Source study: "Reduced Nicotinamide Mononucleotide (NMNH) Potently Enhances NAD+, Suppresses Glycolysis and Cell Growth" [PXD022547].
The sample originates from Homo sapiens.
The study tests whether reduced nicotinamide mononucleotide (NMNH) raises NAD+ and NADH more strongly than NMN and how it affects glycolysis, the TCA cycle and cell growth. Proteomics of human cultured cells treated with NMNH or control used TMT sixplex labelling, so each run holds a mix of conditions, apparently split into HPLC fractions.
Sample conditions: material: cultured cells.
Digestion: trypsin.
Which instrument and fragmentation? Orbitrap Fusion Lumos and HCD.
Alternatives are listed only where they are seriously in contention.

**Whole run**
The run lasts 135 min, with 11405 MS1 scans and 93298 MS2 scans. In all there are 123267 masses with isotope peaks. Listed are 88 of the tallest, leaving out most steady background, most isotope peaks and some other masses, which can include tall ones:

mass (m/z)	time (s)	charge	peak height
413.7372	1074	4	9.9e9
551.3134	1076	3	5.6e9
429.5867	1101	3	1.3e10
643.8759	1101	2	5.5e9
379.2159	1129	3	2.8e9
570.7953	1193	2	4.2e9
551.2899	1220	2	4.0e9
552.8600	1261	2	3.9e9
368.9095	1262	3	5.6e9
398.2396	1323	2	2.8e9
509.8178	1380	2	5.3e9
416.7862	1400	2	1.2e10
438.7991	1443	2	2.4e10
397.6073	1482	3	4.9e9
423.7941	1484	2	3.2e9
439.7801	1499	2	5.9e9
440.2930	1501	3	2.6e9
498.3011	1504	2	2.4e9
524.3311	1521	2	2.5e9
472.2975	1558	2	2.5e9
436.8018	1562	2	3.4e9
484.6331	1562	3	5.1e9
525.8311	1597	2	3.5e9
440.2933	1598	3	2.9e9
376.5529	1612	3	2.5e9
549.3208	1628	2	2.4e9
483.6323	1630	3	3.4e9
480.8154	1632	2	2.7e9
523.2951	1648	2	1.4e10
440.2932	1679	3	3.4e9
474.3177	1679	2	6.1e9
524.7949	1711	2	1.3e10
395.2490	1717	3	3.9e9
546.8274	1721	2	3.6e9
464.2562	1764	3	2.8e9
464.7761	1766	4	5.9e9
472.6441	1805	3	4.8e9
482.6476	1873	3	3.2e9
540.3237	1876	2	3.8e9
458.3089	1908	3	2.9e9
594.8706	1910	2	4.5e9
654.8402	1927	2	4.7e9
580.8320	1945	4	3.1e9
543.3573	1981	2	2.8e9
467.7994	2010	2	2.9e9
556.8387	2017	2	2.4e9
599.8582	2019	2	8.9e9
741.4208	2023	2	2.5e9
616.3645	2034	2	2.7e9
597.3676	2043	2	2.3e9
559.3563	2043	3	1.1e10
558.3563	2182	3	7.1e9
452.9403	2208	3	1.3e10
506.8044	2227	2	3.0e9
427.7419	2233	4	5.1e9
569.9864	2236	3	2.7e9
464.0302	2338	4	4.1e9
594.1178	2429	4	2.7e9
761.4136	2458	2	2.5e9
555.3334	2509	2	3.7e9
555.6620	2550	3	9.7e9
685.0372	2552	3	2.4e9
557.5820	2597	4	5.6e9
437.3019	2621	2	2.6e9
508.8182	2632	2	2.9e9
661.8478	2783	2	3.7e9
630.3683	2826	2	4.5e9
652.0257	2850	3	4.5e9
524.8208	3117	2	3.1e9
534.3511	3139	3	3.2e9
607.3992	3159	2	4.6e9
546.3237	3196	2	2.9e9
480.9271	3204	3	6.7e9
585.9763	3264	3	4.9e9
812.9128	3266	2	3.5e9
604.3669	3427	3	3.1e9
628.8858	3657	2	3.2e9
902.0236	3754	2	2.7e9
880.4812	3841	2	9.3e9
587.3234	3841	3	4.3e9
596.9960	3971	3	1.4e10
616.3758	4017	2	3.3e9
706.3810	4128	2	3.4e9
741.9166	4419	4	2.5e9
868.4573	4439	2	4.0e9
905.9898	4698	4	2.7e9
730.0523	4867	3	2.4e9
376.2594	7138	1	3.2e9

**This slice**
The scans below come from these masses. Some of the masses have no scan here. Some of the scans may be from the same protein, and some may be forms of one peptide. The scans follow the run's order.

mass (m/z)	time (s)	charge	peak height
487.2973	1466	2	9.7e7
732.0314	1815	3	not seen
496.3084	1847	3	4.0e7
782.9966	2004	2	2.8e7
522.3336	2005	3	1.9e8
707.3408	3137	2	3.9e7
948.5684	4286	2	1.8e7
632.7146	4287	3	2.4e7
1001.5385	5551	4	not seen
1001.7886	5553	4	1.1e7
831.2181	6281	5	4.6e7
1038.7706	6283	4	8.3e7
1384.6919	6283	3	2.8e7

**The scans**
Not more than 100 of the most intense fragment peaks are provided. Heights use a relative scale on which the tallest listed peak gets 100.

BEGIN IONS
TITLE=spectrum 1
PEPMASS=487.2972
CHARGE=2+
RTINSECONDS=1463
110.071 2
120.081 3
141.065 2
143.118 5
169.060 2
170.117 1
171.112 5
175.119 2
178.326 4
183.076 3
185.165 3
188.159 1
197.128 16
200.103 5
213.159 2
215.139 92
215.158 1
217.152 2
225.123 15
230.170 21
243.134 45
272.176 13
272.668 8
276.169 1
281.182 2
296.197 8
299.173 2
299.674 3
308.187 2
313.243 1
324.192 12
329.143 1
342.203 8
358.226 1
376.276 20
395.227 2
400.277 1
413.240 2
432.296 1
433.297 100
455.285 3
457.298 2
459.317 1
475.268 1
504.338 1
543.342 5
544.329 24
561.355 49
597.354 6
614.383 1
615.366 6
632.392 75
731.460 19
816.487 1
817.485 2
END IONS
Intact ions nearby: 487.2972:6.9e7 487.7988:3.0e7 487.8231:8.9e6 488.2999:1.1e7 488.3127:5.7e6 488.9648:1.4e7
Fragment annotation: 376.276 y1 +K[TMT6plex]; 433.297 y2 +G; 561.355 y3 +Q; 632.392 y4 +A; 731.460 y5 +V; 243.134 b2 +EL; 342.203 b3 +V; 413.240 b4 +A; 543.342 y3-H2O; 544.329 y3-NH3; 614.383 y4-H2O; 615.366 y4-NH3; 308.187 y4-NH3^2; 225.123 b2-H2O; 324.192 b3-H2O; 395.227 b4-H2O; 215.139 a2; 143.118 internal VA-CO; 171.112 internal VA; 185.165 internal LV-CO; 200.103 internal AQ; 213.159 internal LV; 299.173 internal VAQ; 230.170 whole tag
Candidate sequences:
1) ELVAQGK[TMT6plex] (confidence 0.98)

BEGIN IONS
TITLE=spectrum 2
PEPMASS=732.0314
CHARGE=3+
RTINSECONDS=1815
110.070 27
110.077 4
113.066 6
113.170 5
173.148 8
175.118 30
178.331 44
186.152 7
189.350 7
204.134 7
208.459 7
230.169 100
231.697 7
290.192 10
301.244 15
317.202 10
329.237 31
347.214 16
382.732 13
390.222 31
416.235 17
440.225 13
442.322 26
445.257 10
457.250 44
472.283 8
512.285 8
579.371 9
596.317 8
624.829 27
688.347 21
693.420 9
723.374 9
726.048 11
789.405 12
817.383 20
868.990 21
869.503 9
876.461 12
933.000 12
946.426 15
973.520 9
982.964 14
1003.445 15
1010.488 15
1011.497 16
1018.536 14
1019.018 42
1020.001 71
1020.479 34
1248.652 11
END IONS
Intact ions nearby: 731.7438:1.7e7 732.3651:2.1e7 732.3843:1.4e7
Fragment annotation: 175.118 y1 +R; 390.222 y4^2 +K[TMT6plex]C[Carbamidomethyl]S; 596.317 y8^2; 1248.652 y9 +G; 624.829 y9^2; 317.202 b1 +[TMT6plex]-S; 445.257 b2 +Q; 688.347 b5 +GGE; 817.383 b6 +E; 946.426 b7 +E; 1003.445 b8 +G; 1010.488 b15^2; 876.461 y5-H2O; 230.169 whole tag
Candidate sequences:
1) [TMT6plex]-SQGGEEEGPLSDK[TMT6plex]C[Carbamidomethyl]SR (confidence 0.99)

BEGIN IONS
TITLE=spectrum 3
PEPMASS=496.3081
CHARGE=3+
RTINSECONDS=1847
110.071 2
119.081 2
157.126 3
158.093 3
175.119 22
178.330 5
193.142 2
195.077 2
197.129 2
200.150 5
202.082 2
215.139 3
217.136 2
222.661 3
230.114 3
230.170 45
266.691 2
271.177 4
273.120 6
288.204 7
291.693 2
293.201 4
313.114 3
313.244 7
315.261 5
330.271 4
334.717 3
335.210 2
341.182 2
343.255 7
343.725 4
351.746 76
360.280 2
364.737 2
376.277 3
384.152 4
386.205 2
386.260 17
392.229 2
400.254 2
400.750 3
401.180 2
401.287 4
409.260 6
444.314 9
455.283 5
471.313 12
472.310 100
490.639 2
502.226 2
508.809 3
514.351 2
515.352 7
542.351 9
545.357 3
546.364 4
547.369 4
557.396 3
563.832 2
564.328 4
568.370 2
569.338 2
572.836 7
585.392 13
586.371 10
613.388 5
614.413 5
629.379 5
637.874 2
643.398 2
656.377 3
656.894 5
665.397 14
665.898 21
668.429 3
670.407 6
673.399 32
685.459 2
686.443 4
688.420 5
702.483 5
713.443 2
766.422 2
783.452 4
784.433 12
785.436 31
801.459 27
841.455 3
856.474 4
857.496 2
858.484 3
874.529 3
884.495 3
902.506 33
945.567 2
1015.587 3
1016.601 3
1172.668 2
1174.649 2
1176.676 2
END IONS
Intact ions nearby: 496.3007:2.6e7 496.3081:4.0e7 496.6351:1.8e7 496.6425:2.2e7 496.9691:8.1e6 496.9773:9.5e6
Fragment annotation: 175.119 y1 +R; 266.691 y2^2 +K[TMT6plex]; 702.483 y4 +AV; 351.746 y4^2; 409.260 y5^2 +N[Deamidated]; 874.529 y6 +G; 945.567 y7 +A; 1016.601 y8 +A; 508.809 y8^2; 572.836 y9^2 +Q; 343.255 b1 +[TMT6plex]-L; 471.313 b2 +Q; 542.351 b3 +A; 613.388 b4 +A; 670.407 b5 +G; 785.436 b6 +N[Deamidated]; 856.474 b7 +A; 158.093 y1-NH3; 515.352 y2-NH3; 614.413 y3-NH3; 685.459 y4-NH3; 400.750 y5-NH3^2; 857.496 y6-NH3; 564.328 y9-NH3^2; 315.261 a1; 514.351 a3; 585.392 a4; 490.639 precursor-NH3^3; 643.398 internal N[Deamidated]AVK[TMT6plex]; 230.170 whole tag
Candidate sequences:
1) [TMT6plex]-LQAAGN[Deamidated]AVK[TMT6plex]R (confidence 0.99)

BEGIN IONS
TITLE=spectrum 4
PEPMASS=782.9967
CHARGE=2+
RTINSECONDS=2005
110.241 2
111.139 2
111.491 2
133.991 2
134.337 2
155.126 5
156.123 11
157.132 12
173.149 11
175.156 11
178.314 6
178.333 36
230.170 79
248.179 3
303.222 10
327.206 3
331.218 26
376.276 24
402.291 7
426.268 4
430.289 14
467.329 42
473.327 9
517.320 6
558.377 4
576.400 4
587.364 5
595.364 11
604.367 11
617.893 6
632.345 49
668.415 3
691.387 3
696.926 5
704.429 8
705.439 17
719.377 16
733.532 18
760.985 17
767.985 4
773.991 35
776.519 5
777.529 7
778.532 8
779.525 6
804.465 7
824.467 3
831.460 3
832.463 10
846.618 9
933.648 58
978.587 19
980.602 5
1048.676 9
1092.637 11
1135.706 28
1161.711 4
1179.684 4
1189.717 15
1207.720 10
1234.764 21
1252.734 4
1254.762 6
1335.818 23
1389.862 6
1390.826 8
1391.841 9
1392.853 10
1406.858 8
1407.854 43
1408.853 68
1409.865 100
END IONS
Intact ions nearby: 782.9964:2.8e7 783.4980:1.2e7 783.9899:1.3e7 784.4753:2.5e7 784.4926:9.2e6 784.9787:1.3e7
Fragment annotation: 376.276 y1 +K[TMT6plex]; 733.532 y2 +K[TMT6plex]; 846.618 y3 +I; 933.648 y4 +S; 467.329 y4^2; 1048.676 y5 +D; 1135.706 y6 +S; 617.893 y7^2 +V; 331.218 b1 +[TMT6plex]-T; 430.289 b2 +V; 517.320 b3 +S; 632.345 b4 +D; 719.377 b5 +S; 832.463 b6 +I; 1189.717 b7 +K[TMT6plex]; 595.364 b7^2; 303.222 a1; 402.291 a2; 691.387 a5; 804.465 a6; 773.991 precursor-H2O^2; 230.170 whole tag
Candidate sequences:
1) [TMT6plex]-TVSDSIK[TMT6plex]K[TMT6plex] (confidence 0.99)

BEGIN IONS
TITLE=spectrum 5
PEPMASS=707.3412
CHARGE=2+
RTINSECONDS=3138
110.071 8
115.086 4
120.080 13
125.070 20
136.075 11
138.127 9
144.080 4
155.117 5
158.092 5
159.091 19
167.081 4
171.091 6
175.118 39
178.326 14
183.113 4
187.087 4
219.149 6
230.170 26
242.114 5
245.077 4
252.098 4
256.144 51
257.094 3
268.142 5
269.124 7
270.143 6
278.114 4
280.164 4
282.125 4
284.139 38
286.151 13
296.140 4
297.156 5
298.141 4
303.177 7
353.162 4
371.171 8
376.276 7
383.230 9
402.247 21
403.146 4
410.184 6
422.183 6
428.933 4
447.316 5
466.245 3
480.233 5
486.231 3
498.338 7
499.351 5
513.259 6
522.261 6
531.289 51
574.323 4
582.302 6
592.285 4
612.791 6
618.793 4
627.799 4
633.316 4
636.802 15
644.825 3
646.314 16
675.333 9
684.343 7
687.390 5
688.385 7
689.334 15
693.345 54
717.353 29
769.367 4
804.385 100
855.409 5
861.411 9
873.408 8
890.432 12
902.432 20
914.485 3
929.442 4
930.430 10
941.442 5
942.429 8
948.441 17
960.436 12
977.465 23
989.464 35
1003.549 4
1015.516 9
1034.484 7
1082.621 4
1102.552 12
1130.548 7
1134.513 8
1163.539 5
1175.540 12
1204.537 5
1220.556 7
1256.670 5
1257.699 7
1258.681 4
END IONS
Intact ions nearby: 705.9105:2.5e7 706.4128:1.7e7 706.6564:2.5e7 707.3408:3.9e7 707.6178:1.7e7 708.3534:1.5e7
Fragment annotation: none
Candidate sequences: no peptide assigned

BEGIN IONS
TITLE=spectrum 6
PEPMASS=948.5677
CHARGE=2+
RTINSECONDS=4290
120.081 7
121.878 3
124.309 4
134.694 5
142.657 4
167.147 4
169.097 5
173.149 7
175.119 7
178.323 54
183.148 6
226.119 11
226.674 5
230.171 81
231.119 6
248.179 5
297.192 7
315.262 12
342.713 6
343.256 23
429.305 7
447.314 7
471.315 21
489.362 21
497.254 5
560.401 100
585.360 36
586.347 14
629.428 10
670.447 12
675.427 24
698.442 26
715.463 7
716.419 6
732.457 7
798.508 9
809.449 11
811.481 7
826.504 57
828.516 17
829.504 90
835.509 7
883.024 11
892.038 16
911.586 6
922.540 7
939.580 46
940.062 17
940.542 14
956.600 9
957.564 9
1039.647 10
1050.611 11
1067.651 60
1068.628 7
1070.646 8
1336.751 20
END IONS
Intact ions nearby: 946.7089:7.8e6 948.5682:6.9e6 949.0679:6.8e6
Fragment annotation: 489.362 y2 +K[TMT6plex]L; 560.401 y3 +A; 675.427 y4 +N[Deamidated]; 732.457 y5 +G; 829.504 y6 +P; 957.564 y7 +Q; 1070.646 y8 +L; 343.256 b1 +[TMT6plex]-L; 471.315 b2 +Q; 585.360 b3 +N; 698.442 b4 +L; 826.504 b5 +Q; 939.580 b6 +L; 1067.651 b7 +Q; 1336.751 b10 +PGN[Deamidated]; 883.024 b12^2 +AK[TMT6plex]; 940.542 y7-NH3; 315.262 a1; 670.447 a4; 798.508 a5; 1039.647 a7; 940.062 precursor-NH3^2; 226.119 internal QP; 429.305 internal AK[TMT6plex]; 230.171 whole tag
Candidate sequences:
1) [TMT6plex]-LQNLQLQPGN[Deamidated]AK[TMT6plex]L (confidence 0.99)

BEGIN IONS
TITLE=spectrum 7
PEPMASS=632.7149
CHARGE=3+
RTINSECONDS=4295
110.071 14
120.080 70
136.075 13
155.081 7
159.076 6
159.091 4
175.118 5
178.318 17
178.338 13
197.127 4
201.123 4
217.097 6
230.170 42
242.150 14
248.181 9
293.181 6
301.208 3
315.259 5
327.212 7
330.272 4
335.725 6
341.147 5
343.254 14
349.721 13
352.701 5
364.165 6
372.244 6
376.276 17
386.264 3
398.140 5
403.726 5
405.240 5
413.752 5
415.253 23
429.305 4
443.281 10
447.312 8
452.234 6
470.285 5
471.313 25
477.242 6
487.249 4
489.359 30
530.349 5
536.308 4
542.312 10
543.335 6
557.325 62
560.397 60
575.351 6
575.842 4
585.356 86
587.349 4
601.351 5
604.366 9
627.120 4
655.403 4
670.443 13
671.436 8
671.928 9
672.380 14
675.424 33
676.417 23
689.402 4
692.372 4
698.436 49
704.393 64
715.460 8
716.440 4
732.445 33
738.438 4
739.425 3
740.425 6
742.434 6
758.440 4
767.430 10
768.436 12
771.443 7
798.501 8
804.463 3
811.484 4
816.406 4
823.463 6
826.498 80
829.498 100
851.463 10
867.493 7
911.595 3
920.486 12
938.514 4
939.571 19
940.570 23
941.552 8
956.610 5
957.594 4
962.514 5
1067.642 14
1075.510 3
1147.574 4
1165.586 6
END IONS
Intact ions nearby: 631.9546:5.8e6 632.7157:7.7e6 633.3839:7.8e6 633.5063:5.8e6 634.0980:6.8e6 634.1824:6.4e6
The same neutral mass as scan 6, in a different charge state and at about the same time. Shared peaks include scan 6's b4, b5, b7, y2, y3, y4, y5 and y6.
Fragment annotation: 489.359 y2 +K[TMT6plex]L; 560.397 y3 +A; 675.424 y4 +N[Deamidated]; 732.445 y5 +G; 829.498 y6 +P; 415.253 y6^2; 343.254 b1 +[TMT6plex]-L; 471.313 b2 +Q; 585.356 b3 +N; 698.436 b4 +L; 826.498 b5 +Q; 1067.642 b7 +LQ; 315.259 a1; 670.443 a4; 798.501 a5; 155.081 internal PG; 242.150 internal LQ; 341.147 internal PGN[Deamidated]A; 429.305 internal AK[TMT6plex]; 601.351 internal GN[Deamidated]AK[TMT6plex]; 230.170 whole tag
Candidate sequences:
1) [TMT6plex]-LQNLQLQPGN[Deamidated]AK[TMT6plex]L (confidence 0.99)

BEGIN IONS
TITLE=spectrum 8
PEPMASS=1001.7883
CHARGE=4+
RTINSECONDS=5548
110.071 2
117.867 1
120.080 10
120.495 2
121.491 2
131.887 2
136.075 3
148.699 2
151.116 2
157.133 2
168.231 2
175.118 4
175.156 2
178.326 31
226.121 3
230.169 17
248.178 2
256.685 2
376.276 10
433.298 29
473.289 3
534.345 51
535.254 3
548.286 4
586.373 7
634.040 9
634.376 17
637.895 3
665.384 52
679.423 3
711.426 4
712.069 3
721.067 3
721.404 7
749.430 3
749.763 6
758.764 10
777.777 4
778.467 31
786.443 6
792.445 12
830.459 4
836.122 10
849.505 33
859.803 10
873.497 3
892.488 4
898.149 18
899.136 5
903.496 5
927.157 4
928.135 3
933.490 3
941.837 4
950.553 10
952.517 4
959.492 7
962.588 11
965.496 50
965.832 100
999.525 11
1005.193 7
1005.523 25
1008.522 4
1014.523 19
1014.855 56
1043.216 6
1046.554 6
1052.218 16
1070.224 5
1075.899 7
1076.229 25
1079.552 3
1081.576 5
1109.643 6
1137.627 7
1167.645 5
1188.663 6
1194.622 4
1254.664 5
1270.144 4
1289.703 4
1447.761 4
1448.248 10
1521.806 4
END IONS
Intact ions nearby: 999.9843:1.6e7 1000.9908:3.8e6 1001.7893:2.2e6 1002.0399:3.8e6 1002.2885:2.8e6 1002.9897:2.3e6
Fragment annotation: 376.276 y1 +K[TMT6plex]; 433.298 y2 +G; 534.345 y3 +T; 665.384 y4 +M; 778.467 y5 +L; 849.505 y6 +A; 962.588 y7 +L; 1109.643 y8 +F; 473.289 b3 +[TMT6plex]-GSV; 586.373 b4 +L; 999.525 b8; 950.553 b12^2; 634.040 b12^3; 721.067 b14^3 +C[Carbamidomethyl]T; 1137.627 b15^2 +I; 758.764 b15^3; 792.445 b16^3 +T; 836.122 b17^3 +M; 859.803 b18^3 +A; 898.149 b19^3 +D; 927.157 b20^3 +S; 1447.761 b21^2 +D; 965.496 b21^3; 1014.523 b22^3 +F; 1052.218 b23^3 +L; 1075.899 b24^3 +A; 120.080 imm F; 230.169 whole tag; 634.376 b12^3+i; 721.404 b14^3+i; 965.832 b21^3+i; 1014.855 b22^3+i; 1076.229 b24^3+i
Candidate sequences:
1) [TMT6plex]-GSVLPNSDK[TMT6plex]K[TMT6plex]ADC[Carbamidomethyl]TITMADSDFLALMTGK[TMT6plex] picked at isotope +1 (confidence 0.98)

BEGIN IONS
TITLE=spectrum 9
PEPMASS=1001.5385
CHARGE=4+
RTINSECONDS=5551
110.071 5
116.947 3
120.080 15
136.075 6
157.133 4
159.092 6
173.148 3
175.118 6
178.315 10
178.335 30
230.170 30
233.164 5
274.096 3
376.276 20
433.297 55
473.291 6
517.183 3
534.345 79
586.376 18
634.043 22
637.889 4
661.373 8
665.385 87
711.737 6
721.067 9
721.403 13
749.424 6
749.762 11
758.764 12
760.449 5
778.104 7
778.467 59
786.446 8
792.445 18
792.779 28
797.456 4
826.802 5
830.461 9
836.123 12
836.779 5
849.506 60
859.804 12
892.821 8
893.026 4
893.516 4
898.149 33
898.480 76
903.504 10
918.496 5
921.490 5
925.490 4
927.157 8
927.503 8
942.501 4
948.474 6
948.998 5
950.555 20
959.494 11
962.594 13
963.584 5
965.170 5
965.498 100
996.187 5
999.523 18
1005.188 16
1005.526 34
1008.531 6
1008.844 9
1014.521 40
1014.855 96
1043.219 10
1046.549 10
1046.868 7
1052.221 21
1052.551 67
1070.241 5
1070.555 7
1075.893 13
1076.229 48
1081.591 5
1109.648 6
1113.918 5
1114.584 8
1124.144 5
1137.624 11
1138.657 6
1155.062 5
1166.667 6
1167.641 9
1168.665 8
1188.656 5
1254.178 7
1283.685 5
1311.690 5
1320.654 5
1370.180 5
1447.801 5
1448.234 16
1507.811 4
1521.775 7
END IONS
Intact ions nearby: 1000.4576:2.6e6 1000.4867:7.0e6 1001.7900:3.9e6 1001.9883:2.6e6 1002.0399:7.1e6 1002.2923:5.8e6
Fragment annotation: 376.276 y1 +K[TMT6plex]; 433.297 y2 +G; 534.345 y3 +T; 665.385 y4 +M; 778.467 y5 +L; 849.506 y6 +A; 962.594 y7 +L; 1109.648 y8 +F; 473.291 b3 +[TMT6plex]-GSV; 586.376 b4 +L; 999.523 b8; 950.555 b12^2; 634.043 b12^3; 721.067 b14^3 +C[Carbamidomethyl]T; 758.764 b15^3 +I; 792.445 b16^3 +T; 836.123 b17^3 +M; 859.804 b18^3 +A; 898.149 b19^3 +D; 927.157 b20^3 +S; 965.498 b21^3 +D; 1014.521 b22^3 +F; 1052.221 b23^3 +L; 1075.893 b24^3 +A; 120.080 imm F; 230.170 whole tag; 721.403 b14^3+i; 792.779 b16^3+i; 898.480 b19^3+i; 1014.855 b22^3+i; 1052.551 b23^3+i; 1076.229 b24^3+i
Candidate sequences:
1) [TMT6plex]-GSVLPNSDK[TMT6plex]K[TMT6plex]ADC[Carbamidomethyl]TITMADSDFLALMTGK[TMT6plex] (confidence 0.99)

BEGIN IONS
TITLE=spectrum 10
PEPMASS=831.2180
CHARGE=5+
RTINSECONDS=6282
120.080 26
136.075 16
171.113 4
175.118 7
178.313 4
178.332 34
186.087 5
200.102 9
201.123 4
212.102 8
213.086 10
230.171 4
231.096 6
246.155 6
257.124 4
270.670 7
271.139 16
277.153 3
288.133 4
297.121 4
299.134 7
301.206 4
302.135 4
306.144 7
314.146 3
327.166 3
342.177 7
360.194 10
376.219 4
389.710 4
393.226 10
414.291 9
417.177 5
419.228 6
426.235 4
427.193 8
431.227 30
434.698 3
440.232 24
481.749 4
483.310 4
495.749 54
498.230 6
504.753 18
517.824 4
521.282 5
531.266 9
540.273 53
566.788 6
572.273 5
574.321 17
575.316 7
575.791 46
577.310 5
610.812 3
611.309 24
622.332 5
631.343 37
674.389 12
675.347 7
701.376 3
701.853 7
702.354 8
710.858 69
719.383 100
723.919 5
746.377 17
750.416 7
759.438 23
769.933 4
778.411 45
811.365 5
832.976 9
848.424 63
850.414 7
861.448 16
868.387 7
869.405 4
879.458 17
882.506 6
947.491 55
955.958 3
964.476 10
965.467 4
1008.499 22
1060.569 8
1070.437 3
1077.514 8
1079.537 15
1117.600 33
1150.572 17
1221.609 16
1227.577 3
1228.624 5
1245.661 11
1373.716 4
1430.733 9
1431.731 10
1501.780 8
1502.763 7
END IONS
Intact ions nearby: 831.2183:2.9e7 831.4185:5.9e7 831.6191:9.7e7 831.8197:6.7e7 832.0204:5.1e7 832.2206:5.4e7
Fragment annotation: 175.118 y1 +R; 246.155 y2 +A; 393.226 y3 +F; 521.282 y4 +Q; 622.332 y5 +T; 719.383 y6 +P; 360.194 y6^2; 848.424 y7 +E; 947.491 y8 +V; 1060.569 y9 +L; 1117.600 y10 +G; 1245.661 y11 +Q; 1373.716 y12 +Q; 1430.733 y13 +G; 1501.780 y14 +A; 964.476 y18^2; 301.206 b1 +[TMT6plex]-A; 414.291 b2 +L; 574.321 b3 +C[Carbamidomethyl]; 631.343 b4 +G; 778.411 b5 +F; 879.458 b6 +T; 1008.499 b7 +E; 1079.537 b8 +A; 1150.572 b9 +A; 1221.609 b10 +A; 701.376 y6-H2O; 702.354 y6-NH3; 1228.624 y11-NH3; 850.414 y16-NH3^2; 861.448 b6-H2O; 750.416 a5; 171.113 internal GL; 186.087 internal GQ; 200.102 internal AQ; 212.102 internal PN; 213.086 internal DP; 231.096 internal TE; 257.124 internal QQ; 271.139 internal AAQ; 277.153 internal YL; 288.133 internal GFT-H2O; 299.134 internal PNS; 302.135 internal TEA; 306.144 internal GFT; 314.146 internal GQQ; 327.166 internal PTQ; 342.177 internal AAAQ; 419.228 internal AAYL; 427.193 internal PNSQ; 498.230 internal PNSQA; 120.080 imm F; 136.075 imm Y; 230.171 whole tag; 1431.731 y13+i
Candidate sequences:
1) [TMT6plex]-ALC[Carbamidomethyl]GFTEAAAQAAYLVGVSDPNSQAGQQGLVEPTQFAR (confidence 0.99)

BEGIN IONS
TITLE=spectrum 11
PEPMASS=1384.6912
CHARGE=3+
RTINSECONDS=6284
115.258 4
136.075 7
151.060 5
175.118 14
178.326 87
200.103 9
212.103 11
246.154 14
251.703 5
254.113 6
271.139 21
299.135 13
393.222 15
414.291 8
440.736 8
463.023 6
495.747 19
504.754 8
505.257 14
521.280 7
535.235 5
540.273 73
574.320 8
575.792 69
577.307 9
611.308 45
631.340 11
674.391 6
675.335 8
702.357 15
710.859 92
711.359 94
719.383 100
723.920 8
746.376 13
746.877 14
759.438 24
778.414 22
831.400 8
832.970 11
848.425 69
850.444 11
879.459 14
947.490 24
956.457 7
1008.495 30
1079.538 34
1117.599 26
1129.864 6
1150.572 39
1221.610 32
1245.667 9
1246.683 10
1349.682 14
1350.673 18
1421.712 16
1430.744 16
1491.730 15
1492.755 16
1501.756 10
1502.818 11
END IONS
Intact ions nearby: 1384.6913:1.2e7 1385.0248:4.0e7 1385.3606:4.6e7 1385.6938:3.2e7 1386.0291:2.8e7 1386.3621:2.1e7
The same neutral mass as scan 10, at another charge and at about the same time. Shared peaks include scan 10's y4, y6, y7, y8, y10, y11, y13 and y14.
Fragment annotation: 175.118 y1 +R; 246.154 y2 +A; 393.222 y3 +F; 521.280 y4 +Q; 719.383 y6 +PT; 848.425 y7 +E; 947.490 y8 +V; 1117.599 y10 +GL; 1245.667 y11 +Q; 1430.744 y13 +GQ; 1501.756 y14 +A; 414.291 b2 +[TMT6plex]-AL; 574.320 b3 +C[Carbamidomethyl]; 631.340 b4 +G; 778.414 b5 +F; 879.459 b6 +T; 1008.495 b7 +E; 1079.538 b8 +A; 1150.572 b9 +A; 1221.610 b10 +A; 1349.682 b11 +Q; 1491.730 b13 +AA; 702.357 y6-NH3; 831.400 y7-NH3; 1492.755 y29-H2O^2; 200.103 internal AQ; 212.103 internal PN; 271.139 internal AAQ; 299.135 internal PNS; 136.075 imm Y
Candidate sequences:
1) [TMT6plex]-ALC[Carbamidomethyl]GFTEAAAQAAYLVGVSDPNSQAGQQGLVEPTQFAR (confidence 0.99)

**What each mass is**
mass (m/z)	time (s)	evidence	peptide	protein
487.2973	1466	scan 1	ELVAQGK[TMT6plex]	TLN1 (or a close relative)
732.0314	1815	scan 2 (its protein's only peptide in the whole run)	[TMT6plex]-SQGGEEEGPLSDK[TMT6plex]C[Carbamidomethyl]SR	MAF1 (rests on one peptide)
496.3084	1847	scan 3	[TMT6plex]-LQAAGN[Deamidated]AVK[TMT6plex]R	TLN1 (or a close relative)
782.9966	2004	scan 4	[TMT6plex]-TVSDSIK[TMT6plex]K[TMT6plex]	TLN1
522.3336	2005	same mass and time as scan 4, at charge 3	[TMT6plex]-TVSDSIK[TMT6plex]K[TMT6plex]	TLN1
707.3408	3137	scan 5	unassigned	-
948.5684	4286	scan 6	[TMT6plex]-LQNLQLQPGN[Deamidated]AK[TMT6plex]L	SCP2
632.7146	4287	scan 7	[TMT6plex]-LQNLQLQPGN[Deamidated]AK[TMT6plex]L	SCP2
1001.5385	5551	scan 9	[TMT6plex]-GSVLPNSDK[TMT6plex]K[TMT6plex]ADC[Carbamidomethyl]TITMADSDFLALMTGK[TMT6plex]	SCP2
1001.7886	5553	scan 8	[TMT6plex]-GSVLPNSDK[TMT6plex]K[TMT6plex]ADC[Carbamidomethyl]TITMADSDFLALMTGK[TMT6plex] picked at isotope +1	SCP2
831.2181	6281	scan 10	[TMT6plex]-ALC[Carbamidomethyl]GFTEAAAQAAYLVGVSDPNSQAGQQGLVEPTQFAR	TLN1
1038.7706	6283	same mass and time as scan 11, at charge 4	[TMT6plex]-ALC[Carbamidomethyl]GFTEAAAQAAYLVGVSDPNSQAGQQGLVEPTQFAR	TLN1
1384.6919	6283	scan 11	[TMT6plex]-ALC[Carbamidomethyl]GFTEAAAQAAYLVGVSDPNSQAGQQGLVEPTQFAR	TLN1

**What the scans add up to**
- Scans 1, 3, 4, 10 and 11: 4 peptides of Talin-1 (TLN1, Q9Y490). These scans cover residues 1432-1469, 1639-1646, 2369-2375 and 2456-2465 of its 2541 residues. 2 of the peptides could also come from a close relative.
- Scans 6, 7, 8 and 9: 2 peptides of Sterol carrier protein 2 (SCP2, P22307). These scans cover residues 483-511 and 535-547 of its 547 residues.